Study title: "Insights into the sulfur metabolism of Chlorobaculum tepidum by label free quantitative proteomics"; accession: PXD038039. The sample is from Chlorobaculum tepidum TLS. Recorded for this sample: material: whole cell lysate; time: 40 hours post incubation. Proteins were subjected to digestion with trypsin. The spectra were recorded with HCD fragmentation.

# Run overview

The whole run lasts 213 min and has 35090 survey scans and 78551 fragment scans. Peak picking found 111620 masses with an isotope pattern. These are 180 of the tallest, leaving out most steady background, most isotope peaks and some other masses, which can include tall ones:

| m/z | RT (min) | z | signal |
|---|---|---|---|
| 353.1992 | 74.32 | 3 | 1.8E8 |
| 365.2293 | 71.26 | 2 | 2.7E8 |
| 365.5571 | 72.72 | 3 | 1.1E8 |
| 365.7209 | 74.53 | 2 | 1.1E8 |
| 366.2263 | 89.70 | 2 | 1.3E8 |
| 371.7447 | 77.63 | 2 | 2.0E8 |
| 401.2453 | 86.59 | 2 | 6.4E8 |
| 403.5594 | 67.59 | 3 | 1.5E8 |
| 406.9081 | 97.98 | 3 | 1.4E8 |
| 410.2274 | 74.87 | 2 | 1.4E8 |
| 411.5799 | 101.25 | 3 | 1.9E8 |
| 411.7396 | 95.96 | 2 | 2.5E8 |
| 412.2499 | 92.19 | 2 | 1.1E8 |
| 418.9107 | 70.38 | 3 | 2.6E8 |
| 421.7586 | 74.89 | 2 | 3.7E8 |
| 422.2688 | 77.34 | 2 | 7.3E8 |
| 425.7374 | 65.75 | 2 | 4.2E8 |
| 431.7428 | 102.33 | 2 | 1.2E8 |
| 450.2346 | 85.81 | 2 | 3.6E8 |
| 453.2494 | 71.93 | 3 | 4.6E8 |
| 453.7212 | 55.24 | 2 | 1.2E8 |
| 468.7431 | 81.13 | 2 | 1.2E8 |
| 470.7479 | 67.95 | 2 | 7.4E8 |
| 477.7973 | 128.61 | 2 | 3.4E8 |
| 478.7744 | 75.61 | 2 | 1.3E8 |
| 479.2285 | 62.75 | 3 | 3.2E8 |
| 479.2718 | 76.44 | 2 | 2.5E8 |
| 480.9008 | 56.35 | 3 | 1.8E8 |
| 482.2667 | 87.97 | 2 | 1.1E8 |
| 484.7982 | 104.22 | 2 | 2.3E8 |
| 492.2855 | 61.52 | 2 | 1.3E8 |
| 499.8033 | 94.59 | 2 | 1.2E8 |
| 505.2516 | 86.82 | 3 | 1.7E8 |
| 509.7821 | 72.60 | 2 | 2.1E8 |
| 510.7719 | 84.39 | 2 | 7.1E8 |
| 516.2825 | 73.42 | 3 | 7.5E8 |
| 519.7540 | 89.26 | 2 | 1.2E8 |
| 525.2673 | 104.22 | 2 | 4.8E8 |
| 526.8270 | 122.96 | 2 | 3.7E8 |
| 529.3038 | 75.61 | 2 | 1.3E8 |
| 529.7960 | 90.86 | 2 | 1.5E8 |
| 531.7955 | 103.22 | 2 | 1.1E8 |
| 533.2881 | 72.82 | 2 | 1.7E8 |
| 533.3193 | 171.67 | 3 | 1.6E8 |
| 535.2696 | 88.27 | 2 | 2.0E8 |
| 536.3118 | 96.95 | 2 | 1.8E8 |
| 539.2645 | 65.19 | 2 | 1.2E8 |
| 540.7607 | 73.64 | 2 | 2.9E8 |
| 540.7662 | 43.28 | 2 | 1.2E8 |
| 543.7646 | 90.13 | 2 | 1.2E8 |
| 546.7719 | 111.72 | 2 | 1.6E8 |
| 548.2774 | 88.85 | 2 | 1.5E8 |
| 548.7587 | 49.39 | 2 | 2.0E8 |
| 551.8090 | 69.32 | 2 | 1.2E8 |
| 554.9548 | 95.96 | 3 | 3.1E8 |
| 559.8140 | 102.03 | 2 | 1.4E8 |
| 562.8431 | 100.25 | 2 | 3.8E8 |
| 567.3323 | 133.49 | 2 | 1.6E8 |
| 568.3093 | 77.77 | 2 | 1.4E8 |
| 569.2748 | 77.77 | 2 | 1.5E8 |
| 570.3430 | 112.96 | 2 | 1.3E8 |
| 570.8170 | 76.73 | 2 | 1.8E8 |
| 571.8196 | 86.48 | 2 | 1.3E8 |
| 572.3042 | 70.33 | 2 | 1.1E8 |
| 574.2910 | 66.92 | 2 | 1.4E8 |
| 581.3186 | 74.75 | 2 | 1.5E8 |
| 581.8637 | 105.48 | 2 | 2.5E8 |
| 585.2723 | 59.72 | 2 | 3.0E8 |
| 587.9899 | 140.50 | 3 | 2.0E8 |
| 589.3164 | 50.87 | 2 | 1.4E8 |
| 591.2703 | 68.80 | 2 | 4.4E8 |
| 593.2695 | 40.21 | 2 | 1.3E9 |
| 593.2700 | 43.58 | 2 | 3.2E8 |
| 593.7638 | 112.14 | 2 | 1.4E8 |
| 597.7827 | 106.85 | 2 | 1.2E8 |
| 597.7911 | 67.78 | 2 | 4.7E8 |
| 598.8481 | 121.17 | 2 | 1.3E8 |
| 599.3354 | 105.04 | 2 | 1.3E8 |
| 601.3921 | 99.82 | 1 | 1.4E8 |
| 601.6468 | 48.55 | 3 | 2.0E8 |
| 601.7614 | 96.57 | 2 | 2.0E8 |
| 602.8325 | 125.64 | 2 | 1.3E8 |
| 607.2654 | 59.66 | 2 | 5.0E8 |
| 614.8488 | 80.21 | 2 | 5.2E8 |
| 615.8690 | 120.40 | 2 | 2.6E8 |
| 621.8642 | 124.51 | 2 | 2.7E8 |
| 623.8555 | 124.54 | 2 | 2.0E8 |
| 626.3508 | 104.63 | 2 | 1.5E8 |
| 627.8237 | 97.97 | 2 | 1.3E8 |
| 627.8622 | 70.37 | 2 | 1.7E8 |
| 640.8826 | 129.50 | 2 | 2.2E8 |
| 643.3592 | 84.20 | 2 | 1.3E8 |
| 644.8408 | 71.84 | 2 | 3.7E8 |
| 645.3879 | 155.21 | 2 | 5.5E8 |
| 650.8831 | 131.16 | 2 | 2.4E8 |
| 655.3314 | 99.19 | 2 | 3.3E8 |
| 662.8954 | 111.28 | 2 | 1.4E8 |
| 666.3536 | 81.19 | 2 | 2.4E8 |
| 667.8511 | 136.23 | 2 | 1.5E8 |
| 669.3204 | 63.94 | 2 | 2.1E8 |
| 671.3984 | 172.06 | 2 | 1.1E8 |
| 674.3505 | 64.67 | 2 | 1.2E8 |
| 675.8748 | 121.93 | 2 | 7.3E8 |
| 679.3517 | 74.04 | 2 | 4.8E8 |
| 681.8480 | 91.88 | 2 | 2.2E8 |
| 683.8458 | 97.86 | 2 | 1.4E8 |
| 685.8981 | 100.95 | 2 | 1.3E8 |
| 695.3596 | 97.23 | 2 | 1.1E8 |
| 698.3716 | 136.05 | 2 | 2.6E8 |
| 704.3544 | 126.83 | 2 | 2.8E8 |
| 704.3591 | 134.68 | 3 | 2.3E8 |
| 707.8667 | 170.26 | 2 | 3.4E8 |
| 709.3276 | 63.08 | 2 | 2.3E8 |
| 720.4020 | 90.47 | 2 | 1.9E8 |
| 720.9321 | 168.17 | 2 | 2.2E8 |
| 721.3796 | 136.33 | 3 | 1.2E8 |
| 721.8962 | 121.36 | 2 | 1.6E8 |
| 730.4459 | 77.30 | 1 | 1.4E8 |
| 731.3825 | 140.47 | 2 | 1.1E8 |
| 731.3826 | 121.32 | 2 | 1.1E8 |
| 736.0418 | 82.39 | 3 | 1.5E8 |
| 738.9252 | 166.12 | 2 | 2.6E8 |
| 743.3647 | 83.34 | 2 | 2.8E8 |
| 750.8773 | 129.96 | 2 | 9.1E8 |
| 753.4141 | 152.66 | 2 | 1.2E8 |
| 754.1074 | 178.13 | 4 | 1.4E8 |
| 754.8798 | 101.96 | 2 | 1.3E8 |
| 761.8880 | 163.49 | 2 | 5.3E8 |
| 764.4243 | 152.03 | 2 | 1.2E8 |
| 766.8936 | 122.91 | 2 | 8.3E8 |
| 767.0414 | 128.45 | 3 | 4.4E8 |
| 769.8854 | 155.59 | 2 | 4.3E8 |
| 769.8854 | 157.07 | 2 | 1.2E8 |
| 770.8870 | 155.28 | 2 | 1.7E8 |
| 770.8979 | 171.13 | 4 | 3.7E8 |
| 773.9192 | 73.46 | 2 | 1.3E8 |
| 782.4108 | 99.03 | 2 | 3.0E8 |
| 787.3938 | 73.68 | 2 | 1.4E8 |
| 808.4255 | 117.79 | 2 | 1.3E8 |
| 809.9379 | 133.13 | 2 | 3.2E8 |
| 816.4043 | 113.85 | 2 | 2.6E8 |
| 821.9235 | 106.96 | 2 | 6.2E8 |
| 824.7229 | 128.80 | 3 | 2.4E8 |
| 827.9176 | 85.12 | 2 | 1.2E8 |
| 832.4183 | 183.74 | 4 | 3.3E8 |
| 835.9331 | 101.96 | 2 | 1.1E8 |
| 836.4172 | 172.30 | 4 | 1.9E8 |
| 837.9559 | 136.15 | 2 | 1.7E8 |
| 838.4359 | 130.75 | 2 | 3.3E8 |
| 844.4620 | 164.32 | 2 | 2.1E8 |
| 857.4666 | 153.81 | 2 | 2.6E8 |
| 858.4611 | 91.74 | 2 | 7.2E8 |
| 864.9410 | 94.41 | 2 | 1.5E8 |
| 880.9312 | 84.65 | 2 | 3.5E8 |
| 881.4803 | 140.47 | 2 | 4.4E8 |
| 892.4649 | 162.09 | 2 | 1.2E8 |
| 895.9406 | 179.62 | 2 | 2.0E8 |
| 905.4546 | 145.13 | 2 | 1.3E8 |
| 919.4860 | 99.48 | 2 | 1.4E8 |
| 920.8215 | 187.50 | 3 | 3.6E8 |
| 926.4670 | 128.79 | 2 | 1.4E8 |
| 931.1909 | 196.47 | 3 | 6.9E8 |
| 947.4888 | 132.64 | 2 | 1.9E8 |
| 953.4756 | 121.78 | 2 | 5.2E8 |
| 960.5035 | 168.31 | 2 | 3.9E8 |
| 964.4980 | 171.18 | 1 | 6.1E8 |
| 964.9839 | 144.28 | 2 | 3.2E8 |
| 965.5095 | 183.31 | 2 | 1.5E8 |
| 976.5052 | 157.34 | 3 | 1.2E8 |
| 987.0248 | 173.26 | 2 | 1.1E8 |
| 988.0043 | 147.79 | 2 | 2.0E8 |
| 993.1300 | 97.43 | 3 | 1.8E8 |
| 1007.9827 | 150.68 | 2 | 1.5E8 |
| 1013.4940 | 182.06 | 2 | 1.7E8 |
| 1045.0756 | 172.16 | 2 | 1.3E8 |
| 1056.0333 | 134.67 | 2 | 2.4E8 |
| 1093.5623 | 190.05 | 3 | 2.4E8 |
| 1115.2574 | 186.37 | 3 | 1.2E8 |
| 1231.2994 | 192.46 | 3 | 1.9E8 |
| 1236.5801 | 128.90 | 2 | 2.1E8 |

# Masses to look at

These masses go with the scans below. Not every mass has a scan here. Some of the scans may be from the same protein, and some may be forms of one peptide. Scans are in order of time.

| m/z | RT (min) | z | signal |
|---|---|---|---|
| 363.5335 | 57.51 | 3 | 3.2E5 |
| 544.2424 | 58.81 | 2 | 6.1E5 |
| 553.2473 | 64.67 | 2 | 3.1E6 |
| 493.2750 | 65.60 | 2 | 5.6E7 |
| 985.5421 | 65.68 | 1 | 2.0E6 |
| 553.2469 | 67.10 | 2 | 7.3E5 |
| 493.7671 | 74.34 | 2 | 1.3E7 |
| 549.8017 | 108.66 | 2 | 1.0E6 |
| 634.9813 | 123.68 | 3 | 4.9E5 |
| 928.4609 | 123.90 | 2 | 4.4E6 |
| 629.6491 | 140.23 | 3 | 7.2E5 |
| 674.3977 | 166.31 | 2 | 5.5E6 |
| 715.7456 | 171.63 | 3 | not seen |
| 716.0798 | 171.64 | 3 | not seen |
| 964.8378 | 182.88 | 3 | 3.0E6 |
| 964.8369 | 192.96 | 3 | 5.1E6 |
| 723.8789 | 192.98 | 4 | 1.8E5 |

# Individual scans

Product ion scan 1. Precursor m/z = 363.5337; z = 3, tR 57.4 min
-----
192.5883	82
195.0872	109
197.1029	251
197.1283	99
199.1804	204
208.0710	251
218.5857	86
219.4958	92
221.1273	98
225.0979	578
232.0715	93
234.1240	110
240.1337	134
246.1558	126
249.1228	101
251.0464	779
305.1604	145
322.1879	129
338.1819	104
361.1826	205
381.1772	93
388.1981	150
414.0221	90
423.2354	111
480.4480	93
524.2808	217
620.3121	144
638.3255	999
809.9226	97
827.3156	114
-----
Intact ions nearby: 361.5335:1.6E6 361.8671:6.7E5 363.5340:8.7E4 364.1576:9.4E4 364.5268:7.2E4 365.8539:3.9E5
Fragment ions:
322.1879,y2 +FR
423.2354,y3 +T
524.2808,y4 +T
638.3255,y5 +N
388.1981,y6++ +H
305.1604,y2-NH3
620.3121,y5-H2O
199.1804,a2
338.1819,int ISH
Call: LISHNTTFR
ID confidence: high
From: ABC transporter, ATP-binding protein CydC (cydC, Q8KBG5)

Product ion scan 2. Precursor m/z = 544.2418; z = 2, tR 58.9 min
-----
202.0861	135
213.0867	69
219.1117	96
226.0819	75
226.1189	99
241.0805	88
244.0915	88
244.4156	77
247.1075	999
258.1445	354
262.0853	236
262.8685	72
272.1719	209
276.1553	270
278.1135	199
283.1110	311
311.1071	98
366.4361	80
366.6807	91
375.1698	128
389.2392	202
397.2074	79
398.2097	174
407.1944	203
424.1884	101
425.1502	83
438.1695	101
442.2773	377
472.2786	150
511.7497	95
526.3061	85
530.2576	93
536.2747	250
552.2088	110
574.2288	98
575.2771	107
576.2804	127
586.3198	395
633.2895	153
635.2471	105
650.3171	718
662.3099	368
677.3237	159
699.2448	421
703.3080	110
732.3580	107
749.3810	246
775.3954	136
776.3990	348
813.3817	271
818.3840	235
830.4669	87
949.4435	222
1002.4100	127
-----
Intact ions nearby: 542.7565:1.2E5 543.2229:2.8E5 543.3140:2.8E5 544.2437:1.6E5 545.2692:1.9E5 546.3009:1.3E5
Fragment ions:
276.1553,y2 +EK
389.2392,y3 +L
536.2747,y4 +M(ox)
650.3171,y5 +N
813.3817,y6 +Y
407.1944,y6++
438.1695,b3 +(pyro)-EYY
552.2088,b4 +N
699.2448,b5 +M(ox)
258.1445,y2-H2O
472.2786,y4-CH4SO
586.3198,y5-CH4SO
633.2895,y5-NH3
749.3810,y6-CH4SO
635.2471,b5-CH4SO
247.1075,a2
375.1698,int NM(ox)L
425.1502,int YNM(ox)
Call: (pyro)-EYYNM(ox)LEK
ID confidence: medium
From: Uncharacterized protein (CT0828, Q8KE62), if the peptide is right

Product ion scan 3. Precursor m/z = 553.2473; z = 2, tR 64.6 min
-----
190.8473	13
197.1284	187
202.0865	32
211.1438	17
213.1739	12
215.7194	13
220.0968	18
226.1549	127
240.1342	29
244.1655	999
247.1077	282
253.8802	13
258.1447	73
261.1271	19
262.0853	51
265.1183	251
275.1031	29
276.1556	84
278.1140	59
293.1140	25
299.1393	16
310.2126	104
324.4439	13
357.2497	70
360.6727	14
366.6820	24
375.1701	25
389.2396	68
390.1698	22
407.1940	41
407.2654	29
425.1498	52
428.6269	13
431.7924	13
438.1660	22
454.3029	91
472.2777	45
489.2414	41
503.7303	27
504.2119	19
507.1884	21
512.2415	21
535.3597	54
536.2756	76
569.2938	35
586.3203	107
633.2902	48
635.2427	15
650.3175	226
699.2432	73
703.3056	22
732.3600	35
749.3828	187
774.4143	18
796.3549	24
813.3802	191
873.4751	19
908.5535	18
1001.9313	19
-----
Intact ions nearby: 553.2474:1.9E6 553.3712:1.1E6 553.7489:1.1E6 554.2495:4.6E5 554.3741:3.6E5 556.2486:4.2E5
Fragment ions:
276.1556,y2 +EK
389.2396,y3 +L
536.2756,y4 +M(ox)
650.3175,y5 +N
813.3802,y6 +Y
407.1940,y6++
293.1140,b2 +EY
258.1447,y2-H2O
472.2777,y4-CH4SO
586.3203,y5-CH4SO
633.2902,y5-NH3
749.3828,y6-CH4SO
796.3549,y6-NH3
275.1031,b2-H2O
438.1660,b3-H2O
699.2432,b5-H2O
265.1183,a2
375.1701,int NM(ox)L
390.1698,int M(ox)LE
425.1498,int YNM(ox)
504.2119,int NM(ox)LE
Call: EYYNM(ox)LEK
ID confidence: high
From: Uncharacterized protein (CT0828, Q8KE62)

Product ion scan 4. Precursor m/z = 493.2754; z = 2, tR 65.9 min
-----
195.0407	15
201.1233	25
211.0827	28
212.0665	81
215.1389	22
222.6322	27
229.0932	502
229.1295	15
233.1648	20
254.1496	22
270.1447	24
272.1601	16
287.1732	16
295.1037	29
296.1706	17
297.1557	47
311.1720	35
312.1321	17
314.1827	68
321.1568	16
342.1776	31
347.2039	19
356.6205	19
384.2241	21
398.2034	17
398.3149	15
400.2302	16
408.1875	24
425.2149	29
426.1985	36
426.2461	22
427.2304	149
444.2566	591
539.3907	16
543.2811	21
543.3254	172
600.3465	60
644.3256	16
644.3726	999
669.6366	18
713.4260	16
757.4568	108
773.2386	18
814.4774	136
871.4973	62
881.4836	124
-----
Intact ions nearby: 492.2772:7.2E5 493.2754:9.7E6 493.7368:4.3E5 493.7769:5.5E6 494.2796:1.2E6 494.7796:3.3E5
Fragment ions:
347.2039,y3 +TAR
444.2566,y4 +P
543.3254,y5 +V
644.3726,y6 +T
757.4568,y7 +I
814.4774,y8 +G
871.4973,y9 +G
229.0932,b3 +NGG
342.1776,b4 +I
229.1295,y2-NH3
426.2461,y4-H2O
427.2304,y4-NH3
211.0827,b3-H2O
212.0665,b3-NH3
425.2149,b5-H2O
426.1985,b5-NH3
314.1827,a4
201.1233,int TV
215.1389,int IT
254.1496,int GIT-H2O
270.1447,int PTA
272.1601,int GIT
Call: NGGITVPTAR
ID confidence: high
From: Uncharacterized protein (CT0828, Q8KE62)

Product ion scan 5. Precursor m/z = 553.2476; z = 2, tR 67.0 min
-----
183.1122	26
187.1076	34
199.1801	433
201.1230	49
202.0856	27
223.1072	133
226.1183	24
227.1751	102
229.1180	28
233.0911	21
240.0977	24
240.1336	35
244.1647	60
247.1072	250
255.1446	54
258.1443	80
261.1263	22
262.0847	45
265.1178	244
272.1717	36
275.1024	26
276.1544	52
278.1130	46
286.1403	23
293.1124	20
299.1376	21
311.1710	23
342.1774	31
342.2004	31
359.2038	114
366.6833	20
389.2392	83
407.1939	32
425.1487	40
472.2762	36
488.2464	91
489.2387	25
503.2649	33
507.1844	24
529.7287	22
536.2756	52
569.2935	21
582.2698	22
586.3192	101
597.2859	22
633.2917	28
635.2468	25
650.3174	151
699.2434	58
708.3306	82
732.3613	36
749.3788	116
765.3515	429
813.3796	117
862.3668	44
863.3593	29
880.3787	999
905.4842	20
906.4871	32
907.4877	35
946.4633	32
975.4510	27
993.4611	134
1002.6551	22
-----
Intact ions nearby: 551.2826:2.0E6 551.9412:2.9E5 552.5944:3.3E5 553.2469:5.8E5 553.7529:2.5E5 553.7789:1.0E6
The same precursor as scan 3, but 2 min later. The peaks in common include scan 3's b2, y2, y3, y4, y5, y6 and y6++.
Fragment ions:
276.1544,y2 +EK
389.2392,y3 +L
536.2756,y4 +M(ox)
650.3174,y5 +N
813.3796,y6 +Y
407.1939,y6++
293.1124,b2 +EY
258.1443,y2-H2O
472.2762,y4-CH4SO
586.3192,y5-CH4SO
633.2917,y5-NH3
749.3788,y6-CH4SO
275.1024,b2-H2O
699.2434,b5-H2O
265.1178,a2
Call: EYYNM(ox)LEK
ID confidence: high
From: Uncharacterized protein (CT0828, Q8KE62)
Probable second peptide in the scan: LLDGGYESPR/2 at m/z 553.78, with b2 227.1751, y2 272.1717, b3 342.2004, y3 359.2038, y4 488.2464, y6 708.3306, y7 765.3515, y8 880.3787, y9 993.4611

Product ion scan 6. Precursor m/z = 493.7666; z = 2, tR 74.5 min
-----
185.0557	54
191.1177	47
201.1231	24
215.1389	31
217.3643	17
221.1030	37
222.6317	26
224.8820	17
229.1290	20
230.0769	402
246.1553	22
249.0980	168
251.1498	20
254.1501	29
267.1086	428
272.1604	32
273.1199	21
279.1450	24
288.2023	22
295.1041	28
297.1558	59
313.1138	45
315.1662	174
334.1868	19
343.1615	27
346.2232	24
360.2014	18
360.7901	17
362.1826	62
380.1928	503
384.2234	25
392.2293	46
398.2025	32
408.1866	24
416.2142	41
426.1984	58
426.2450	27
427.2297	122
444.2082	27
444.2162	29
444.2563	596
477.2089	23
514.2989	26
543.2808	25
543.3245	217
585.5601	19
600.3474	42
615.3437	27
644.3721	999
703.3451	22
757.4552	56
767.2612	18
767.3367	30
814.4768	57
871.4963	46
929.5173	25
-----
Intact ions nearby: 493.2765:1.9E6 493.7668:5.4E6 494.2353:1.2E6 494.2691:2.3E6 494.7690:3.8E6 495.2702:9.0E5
Compared with scan 4, this peptide measures about 0.98 Da heavier. Recurring here: that scan's y4, y5, y6, y7, y8 and y9. Moved by the same mass: that scan's b3 to 230.0769, b4 to 343.1615.
Fragment ions:
246.1553,y2 +AR
444.2563,y4 +PT
543.3245,y5 +V
644.3721,y6 +T
757.4552,y7 +I
814.4768,y8 +G
871.4963,y9 +G
230.0769,b3 +N(deam)GG
343.1615,b4 +I
444.2082,b5 +T
543.2808,b6 +V
229.1290,y2-NH3
426.2450,y4-H2O
427.2297,y4-NH3
426.1984,b5-H2O
315.1662,a4
416.2142,a5
201.1231,int TV
215.1389,int IT
254.1501,int GIT-H2O
272.1604,int GIT
Call: N(deam)GGITVPTAR
ID confidence: high
From: Uncharacterized protein (CT0828, Q8KE62)

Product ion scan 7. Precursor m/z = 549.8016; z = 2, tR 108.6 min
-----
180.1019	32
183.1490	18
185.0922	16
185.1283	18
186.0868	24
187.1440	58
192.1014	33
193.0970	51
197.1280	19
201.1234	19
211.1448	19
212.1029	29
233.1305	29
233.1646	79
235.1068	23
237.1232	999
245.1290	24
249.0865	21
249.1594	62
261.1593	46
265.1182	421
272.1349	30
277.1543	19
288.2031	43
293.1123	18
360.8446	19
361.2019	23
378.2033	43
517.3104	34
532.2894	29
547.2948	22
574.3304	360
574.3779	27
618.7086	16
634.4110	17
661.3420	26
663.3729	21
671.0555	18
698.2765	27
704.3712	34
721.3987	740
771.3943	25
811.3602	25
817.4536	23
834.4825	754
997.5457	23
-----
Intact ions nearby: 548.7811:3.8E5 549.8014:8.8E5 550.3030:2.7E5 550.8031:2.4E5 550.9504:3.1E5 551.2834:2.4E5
Fragment ions:
288.2031,y2 +IR
517.3104,y4 +QT
574.3304,y5 +G
721.3987,y6 +F
361.2019,y6++
834.4825,y7 +L
997.5457,y8 +Y
265.1182,b2 +TY
378.2033,b3 +L
704.3712,y6-NH3
817.4536,y7-NH3
237.1232,a2
186.0868,int GQ
233.1646,int LF-CO
249.1594,int YL-CO
261.1593,int LF
277.1543,int YL
Call: TYLFGQTIR
ID confidence: high
From: ABC transporter, ATP-binding protein CydC (cydC, Q8KBG5)

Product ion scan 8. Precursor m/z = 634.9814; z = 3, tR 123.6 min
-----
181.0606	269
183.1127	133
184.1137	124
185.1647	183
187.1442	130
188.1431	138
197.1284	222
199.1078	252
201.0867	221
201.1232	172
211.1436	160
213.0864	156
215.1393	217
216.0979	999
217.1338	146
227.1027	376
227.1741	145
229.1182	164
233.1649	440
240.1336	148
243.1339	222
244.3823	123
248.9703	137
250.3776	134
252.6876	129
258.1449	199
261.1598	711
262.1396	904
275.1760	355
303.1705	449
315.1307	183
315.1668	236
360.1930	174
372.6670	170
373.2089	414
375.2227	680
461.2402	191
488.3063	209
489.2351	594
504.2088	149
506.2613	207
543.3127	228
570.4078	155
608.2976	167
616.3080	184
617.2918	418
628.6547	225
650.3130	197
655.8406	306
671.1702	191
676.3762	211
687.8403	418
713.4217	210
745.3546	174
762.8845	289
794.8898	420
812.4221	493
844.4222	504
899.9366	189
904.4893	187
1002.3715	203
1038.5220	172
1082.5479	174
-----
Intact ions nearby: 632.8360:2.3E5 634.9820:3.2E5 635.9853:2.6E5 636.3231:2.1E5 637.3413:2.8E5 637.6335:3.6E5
Fragment ions:
650.3130,y5
687.8403,y10++
745.3546,y11++ +D
794.8898,y12++ +V
844.4222,y13++ +V
216.0979,b2 +SQ
315.1668,b3 +V
258.1449,y2-H2O
655.8406,y10-CH4SO++
762.8845,y12-CH4SO++
812.4221,y13-CH4SO++
899.9366,y14-NH3++
Call: SQVVDLREYYNM(ox)LEK
ID confidence: fairly high
From: Uncharacterized protein (CT0828, Q8KE62)

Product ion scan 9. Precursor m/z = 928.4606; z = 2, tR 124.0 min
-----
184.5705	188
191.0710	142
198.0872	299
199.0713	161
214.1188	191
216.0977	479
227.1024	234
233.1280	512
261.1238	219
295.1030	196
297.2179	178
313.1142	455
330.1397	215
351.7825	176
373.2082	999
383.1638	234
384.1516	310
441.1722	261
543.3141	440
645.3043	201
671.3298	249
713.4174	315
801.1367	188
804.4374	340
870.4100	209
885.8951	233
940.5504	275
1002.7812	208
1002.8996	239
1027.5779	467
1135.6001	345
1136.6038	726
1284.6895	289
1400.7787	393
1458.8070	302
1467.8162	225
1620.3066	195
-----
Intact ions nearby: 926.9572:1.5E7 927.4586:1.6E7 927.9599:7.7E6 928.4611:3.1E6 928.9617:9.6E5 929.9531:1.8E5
Fragment ions: nothing assigned
Call: unassigned

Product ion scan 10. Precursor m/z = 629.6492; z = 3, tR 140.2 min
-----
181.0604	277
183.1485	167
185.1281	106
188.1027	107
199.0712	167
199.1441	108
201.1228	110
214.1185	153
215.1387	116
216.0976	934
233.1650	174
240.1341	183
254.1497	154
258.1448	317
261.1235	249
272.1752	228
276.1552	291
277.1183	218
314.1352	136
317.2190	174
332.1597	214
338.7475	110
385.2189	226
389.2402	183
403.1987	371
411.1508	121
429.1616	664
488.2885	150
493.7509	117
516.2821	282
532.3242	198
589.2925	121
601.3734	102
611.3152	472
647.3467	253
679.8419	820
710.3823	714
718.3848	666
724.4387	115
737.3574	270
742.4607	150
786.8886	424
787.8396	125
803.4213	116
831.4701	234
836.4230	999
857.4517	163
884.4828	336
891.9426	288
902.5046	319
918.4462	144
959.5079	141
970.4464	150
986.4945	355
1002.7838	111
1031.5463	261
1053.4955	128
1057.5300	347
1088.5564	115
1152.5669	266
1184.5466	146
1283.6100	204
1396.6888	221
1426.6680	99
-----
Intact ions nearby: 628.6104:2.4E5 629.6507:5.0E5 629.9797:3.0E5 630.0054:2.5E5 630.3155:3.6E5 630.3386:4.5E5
Compared with scan 8, this peptide measures about 16.00 Da lighter. Recurring here: that scan's b2. Shifted by that mass, divided by the ion's charge: scan 8's y10++ to 679.8419, y11++ to 737.3574, y12++ to 786.8886, y13++ to 836.4230.
Fragment ions:
276.1552,y2 +EK
389.2402,y3 +L
679.8419,y10++
737.3574,y11++ +D
786.8886,y12++ +V
836.4230,y13++ +V
216.0976,b2 +SQ
258.1448,y2-H2O
891.9426,y14-NH3++
199.0712,b2-NH3
188.1027,a2
Call: SQVVDLREYYNMLEK
ID confidence: fairly high
From: Uncharacterized protein (CT0828, Q8KE62)
Probable second peptide in the scan: RLDPEVFEAIANETKR/3 at m/z 630.00, with b3 385.2189, b5 611.3152, y5 647.3467, b6 710.3823, y6 718.3848, y7 831.4701, b7 857.4517, y8 902.5046, b8 986.4945, y9 1031.5463, b9 1057.5300

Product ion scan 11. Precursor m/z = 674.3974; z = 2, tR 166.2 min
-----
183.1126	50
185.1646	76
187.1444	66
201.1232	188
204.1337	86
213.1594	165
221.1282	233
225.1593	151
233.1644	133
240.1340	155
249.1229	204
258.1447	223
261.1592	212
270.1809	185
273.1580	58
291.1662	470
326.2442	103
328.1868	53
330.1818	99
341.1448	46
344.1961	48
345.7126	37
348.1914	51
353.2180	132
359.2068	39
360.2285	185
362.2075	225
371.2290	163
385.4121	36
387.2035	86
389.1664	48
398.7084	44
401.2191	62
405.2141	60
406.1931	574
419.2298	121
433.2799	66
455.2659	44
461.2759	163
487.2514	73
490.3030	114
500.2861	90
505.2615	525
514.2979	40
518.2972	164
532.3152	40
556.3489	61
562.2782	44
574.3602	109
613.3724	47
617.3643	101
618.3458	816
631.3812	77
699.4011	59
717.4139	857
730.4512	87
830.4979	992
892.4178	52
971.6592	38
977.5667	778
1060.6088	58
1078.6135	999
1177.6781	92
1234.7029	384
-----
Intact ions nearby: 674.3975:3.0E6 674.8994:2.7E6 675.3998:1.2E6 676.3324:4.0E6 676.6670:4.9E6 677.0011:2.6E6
Fragment ions:
204.1337,y2 +GK
291.1662,y3 +S
406.1931,y4 +D
505.2615,y5 +V
618.3458,y6 +L
717.4139,y7 +V
359.2068,y7++
830.4979,y8 +L
977.5667,y9 +F
1078.6135,y10 +T
1177.6781,y11 +V
1234.7029,y12 +G
270.1809,b3 +IGV
371.2290,b4 +T
518.2972,b5 +F
631.3812,b6 +L
730.4512,b7 +V
273.1580,y3-H2O
389.1664,y4-NH3
487.2514,y5-H2O
699.4011,y7-H2O
1060.6088,y10-H2O
353.2180,b4-H2O
500.2861,b5-H2O
613.3724,b6-H2O
490.3030,a5
183.1126,int VT-H2O
185.1646,int LV-CO
201.1232,int VT
213.1594,int LV
221.1282,int TF-CO
233.1644,int FL-CO
240.1340,int GVT-H2O
249.1229,int TF
258.1447,int GVT
261.1592,int FL
326.2442,int LVL
328.1868,int LVD
330.1818,int VTF-H2O
344.1961,int TFL-H2O
348.1914,int VTF
360.2285,int FLV
362.2075,int TFL
405.2141,int GVTF
461.2759,int VTFL
Call: IGVTFLVLVDSGK
ID confidence: high
From: Uncharacterized protein (CT0828, Q8KE62)

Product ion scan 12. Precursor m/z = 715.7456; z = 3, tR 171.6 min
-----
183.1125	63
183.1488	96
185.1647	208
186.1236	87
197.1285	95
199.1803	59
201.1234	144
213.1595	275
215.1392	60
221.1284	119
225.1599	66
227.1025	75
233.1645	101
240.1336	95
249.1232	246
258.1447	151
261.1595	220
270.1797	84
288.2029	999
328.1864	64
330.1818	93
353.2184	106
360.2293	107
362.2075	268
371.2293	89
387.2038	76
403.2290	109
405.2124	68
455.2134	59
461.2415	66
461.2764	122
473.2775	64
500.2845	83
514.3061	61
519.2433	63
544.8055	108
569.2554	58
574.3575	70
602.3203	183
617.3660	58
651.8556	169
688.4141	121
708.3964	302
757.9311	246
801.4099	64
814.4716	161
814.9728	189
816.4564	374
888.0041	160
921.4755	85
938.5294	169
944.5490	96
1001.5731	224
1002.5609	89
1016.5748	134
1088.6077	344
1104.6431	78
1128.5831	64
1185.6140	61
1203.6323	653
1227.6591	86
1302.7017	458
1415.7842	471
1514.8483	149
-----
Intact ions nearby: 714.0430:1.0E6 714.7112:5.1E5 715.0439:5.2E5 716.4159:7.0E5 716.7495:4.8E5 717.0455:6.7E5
Compared with scan 11, the neutral mass is about 797.43 Da heavier. Recurring here: that scan's b3 and b4. Moved by the same mass: scan 11's y2 to 1001.5731 (y9 here), y3 to 1088.6077 (y10 here), y4 to 1203.6323 (y11 here), y5 to 1302.7017 (y12 here), y6 to 1415.7842 (y13 here).
Fragment ions:
288.2029,y2 +LR
403.2290,y3 +D
816.4564,y7
944.5490,y8 +K
1001.5731,y9 +G
1088.6077,y10 +S
544.8055,y10++
1203.6323,y11 +D
602.3203,y11++
1302.7017,y12 +V
651.8556,y12++
1415.7842,y13 +L
708.3964,y13++
1514.8483,y14 +V
757.9311,y14++
814.4716,y15++ +L
888.0041,y16++ +F
938.5294,y17++ +T
1016.5748,y19++ +GV
270.1797,b3 +IGV
371.2293,b4 +T
1185.6140,y11-H2O
353.2184,b4-H2O
500.2845,b5-H2O
183.1125,int VT-H2O
185.1647,int LV-CO
186.1236,int GK
201.1234,int VT
213.1595,int LV
221.1284,int TF-CO
233.1645,int FL-CO
240.1336,int GVT-H2O
249.1232,int TF
258.1447,int GVT
261.1595,int FL
328.1864,int LVD
360.2293,int FLV
362.2075,int TFL
405.2124,int GVTF
461.2764,int VTFL
814.9728,y15++ 13C
Call: IGVTFLVLVDSGKSQVVDLR
ID confidence: high
From: Uncharacterized protein (CT0828, Q8KE62)

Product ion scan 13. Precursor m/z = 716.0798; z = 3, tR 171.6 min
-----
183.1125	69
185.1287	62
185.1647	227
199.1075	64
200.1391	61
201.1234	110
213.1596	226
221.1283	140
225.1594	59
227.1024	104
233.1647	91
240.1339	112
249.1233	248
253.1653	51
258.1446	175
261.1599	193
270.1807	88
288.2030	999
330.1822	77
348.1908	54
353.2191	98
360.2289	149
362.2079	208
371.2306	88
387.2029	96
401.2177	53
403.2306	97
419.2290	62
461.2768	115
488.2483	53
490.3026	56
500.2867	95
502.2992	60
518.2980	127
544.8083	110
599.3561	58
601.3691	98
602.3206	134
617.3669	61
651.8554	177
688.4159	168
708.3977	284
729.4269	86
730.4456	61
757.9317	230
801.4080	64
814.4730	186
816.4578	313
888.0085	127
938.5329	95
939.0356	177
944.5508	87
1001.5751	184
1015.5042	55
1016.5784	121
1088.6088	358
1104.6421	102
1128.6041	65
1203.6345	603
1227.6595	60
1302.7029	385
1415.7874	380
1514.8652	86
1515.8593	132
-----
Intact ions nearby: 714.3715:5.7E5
Fragment ions:
288.2030,y2 +LR
403.2306,y3 +D
502.2992,y4 +V
601.3691,y5 +V
729.4269,y6 +Q
816.4578,y7 +S
944.5508,y8 +K
1001.5751,y9 +G
1088.6088,y10 +S
544.8083,y10++
1203.6345,y11 +D
602.3206,y11++
1302.7029,y12 +V
651.8554,y12++
1415.7874,y13 +L
708.3977,y13++
1514.8652,y14 +V
757.9317,y14++
814.4730,y15++ +L
888.0085,y16++ +F
938.5329,y17++ +T
1016.5784,y19++ +GV
270.1807,b3 +IGV
371.2306,b4 +T
518.2980,b5 +F
730.4456,b7 +LV
353.2191,b4-H2O
500.2867,b5-H2O
490.3026,a5
183.1125,int VT-H2O
185.1647,int LV-CO
201.1234,int VT
213.1596,int LV
221.1283,int TF-CO
233.1647,int FL-CO
240.1339,int GVT-H2O
249.1233,int TF
258.1446,int GVT
261.1599,int FL
330.1822,int VTF-H2O
348.1908,int VTF
360.2289,int FLV
362.2079,int TFL
401.2177,int GKSQ
461.2768,int VTFL
939.0356,y17++ 13C
1515.8593,y14 13C
Call: IGVTFLVLVDSGKSQVVDLR with an M+1 precursor
ID confidence: high
From: Uncharacterized protein (CT0828, Q8KE62)

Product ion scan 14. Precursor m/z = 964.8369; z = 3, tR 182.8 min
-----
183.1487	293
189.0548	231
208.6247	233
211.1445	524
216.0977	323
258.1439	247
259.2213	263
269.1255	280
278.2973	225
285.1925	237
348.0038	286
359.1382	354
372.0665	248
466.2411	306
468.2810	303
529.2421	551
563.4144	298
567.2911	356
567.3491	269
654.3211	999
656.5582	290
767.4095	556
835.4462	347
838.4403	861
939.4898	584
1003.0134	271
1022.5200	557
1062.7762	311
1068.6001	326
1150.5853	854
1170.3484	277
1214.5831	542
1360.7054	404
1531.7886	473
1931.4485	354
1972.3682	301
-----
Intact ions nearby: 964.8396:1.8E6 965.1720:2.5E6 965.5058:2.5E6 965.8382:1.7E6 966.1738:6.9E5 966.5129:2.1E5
Fragment ions:
466.2411,y4
567.2911,y5 +T
654.3211,y6 +S
767.4095,y7 +L
838.4403,y8 +A
939.4898,y9 +T
1214.5831,y12 +GAM(ox)
216.0977,b3 +ASG
1022.5200,y10-CH4SO
1150.5853,y12-CH4SO
1531.7886,y16-CH4SO
529.2421,b6-H2O
258.1439,int SGL
269.1255,int NGP
567.3491,int PLVSGL
Call: ASGMTVAPLVSGLINGPLGAM(ox)TALSTGFSR
ID confidence: fairly high
From: Uncharacterized protein (CT0828, Q8KE62)

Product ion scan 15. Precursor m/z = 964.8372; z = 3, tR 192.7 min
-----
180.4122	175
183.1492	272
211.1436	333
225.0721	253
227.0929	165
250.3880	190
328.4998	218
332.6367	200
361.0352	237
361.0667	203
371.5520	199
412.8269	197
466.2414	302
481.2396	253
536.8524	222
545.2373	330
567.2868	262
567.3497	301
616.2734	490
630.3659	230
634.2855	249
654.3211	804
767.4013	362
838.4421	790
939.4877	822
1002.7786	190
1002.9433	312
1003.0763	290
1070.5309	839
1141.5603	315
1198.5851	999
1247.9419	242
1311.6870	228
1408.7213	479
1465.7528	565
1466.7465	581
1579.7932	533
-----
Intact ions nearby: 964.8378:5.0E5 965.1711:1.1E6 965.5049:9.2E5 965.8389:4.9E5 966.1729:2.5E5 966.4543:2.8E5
Same precursor as scan 14, but 10 min later. A modification may sit on another residue here, which would move the fragments between the two sites. Shared peaks include scan 14's y4, y5, y6, y7, y8 and y9.
Fragment ions:
466.2414,y4
567.2868,y5 +T
654.3211,y6 +S
767.4013,y7 +L
838.4421,y8 +A
939.4877,y9 +T
1070.5309,y10 +M
1141.5603,y11 +A
1198.5851,y12 +G
1311.6870,y13 +L
1408.7213,y14 +P
1465.7528,y15 +G
1579.7932,y16 +N
634.2855,b7
545.2373,b6-H2O
616.2734,b7-H2O
1466.7465,b16-H2O
183.1492,int PL-CO
211.1436,int PL
567.3497,int PLVSGL
Call: ASGM(ox)TVAPLVSGLINGPLGAMTALSTGFSR
ID confidence: fairly high
From: Uncharacterized protein (CT0828, Q8KE62)

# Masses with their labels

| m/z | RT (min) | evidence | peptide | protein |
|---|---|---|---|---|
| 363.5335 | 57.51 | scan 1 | LISHNTTFR | cydC |
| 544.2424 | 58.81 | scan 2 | (pyro)-EYYNM(ox)LEK (uncertain) | Uncharacterized protein (Q8KE62), if the peptide is right |
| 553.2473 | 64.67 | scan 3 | EYYNM(ox)LEK | Uncharacterized protein (Q8KE62) |
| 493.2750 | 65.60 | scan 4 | NGGITVPTAR | Uncharacterized protein (Q8KE62) |
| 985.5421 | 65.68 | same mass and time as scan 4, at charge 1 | NGGITVPTAR | Uncharacterized protein (Q8KE62) |
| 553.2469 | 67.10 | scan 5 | EYYNM(ox)LEK | Uncharacterized protein (Q8KE62) |
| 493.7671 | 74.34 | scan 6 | N(deam)GGITVPTAR | Uncharacterized protein (Q8KE62) |
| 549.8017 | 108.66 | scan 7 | TYLFGQTIR | cydC |
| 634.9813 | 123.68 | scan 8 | SQVVDLREYYNM(ox)LEK | Uncharacterized protein (Q8KE62) |
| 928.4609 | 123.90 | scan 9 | not assigned | - |
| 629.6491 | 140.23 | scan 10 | SQVVDLREYYNMLEK | Uncharacterized protein (Q8KE62) |
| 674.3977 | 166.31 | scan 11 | IGVTFLVLVDSGK | Uncharacterized protein (Q8KE62) |
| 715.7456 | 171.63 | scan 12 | IGVTFLVLVDSGKSQVVDLR | Uncharacterized protein (Q8KE62) |
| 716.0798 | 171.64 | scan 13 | IGVTFLVLVDSGKSQVVDLR with an M+1 precursor | Uncharacterized protein (Q8KE62) |
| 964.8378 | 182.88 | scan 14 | ASGMTVAPLVSGLINGPLGAM(ox)TALSTGFSR | Uncharacterized protein (Q8KE62) |
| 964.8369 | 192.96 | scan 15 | ASGM(ox)TVAPLVSGLINGPLGAMTALSTGFSR | Uncharacterized protein (Q8KE62) |
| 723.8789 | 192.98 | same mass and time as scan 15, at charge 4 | ASGM(ox)TVAPLVSGLINGPLGAMTALSTGFSR | Uncharacterized protein (Q8KE62) |

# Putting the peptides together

- Scans 1 and 7: 2 peptides of ABC transporter, ATP-binding protein CydC (cydC, Q8KBG5). These scans cover residues 78-86 and 419-427 of its 572 residues.
- Scans 3, 4, 5, 6, 8, 10, 11, 12, 13, 14 and 15: 6 peptides of Uncharacterized protein (CT0828, Q8KE62). These scans cover residues 245-312 of its 337 residues. Scan 2 may belong here too.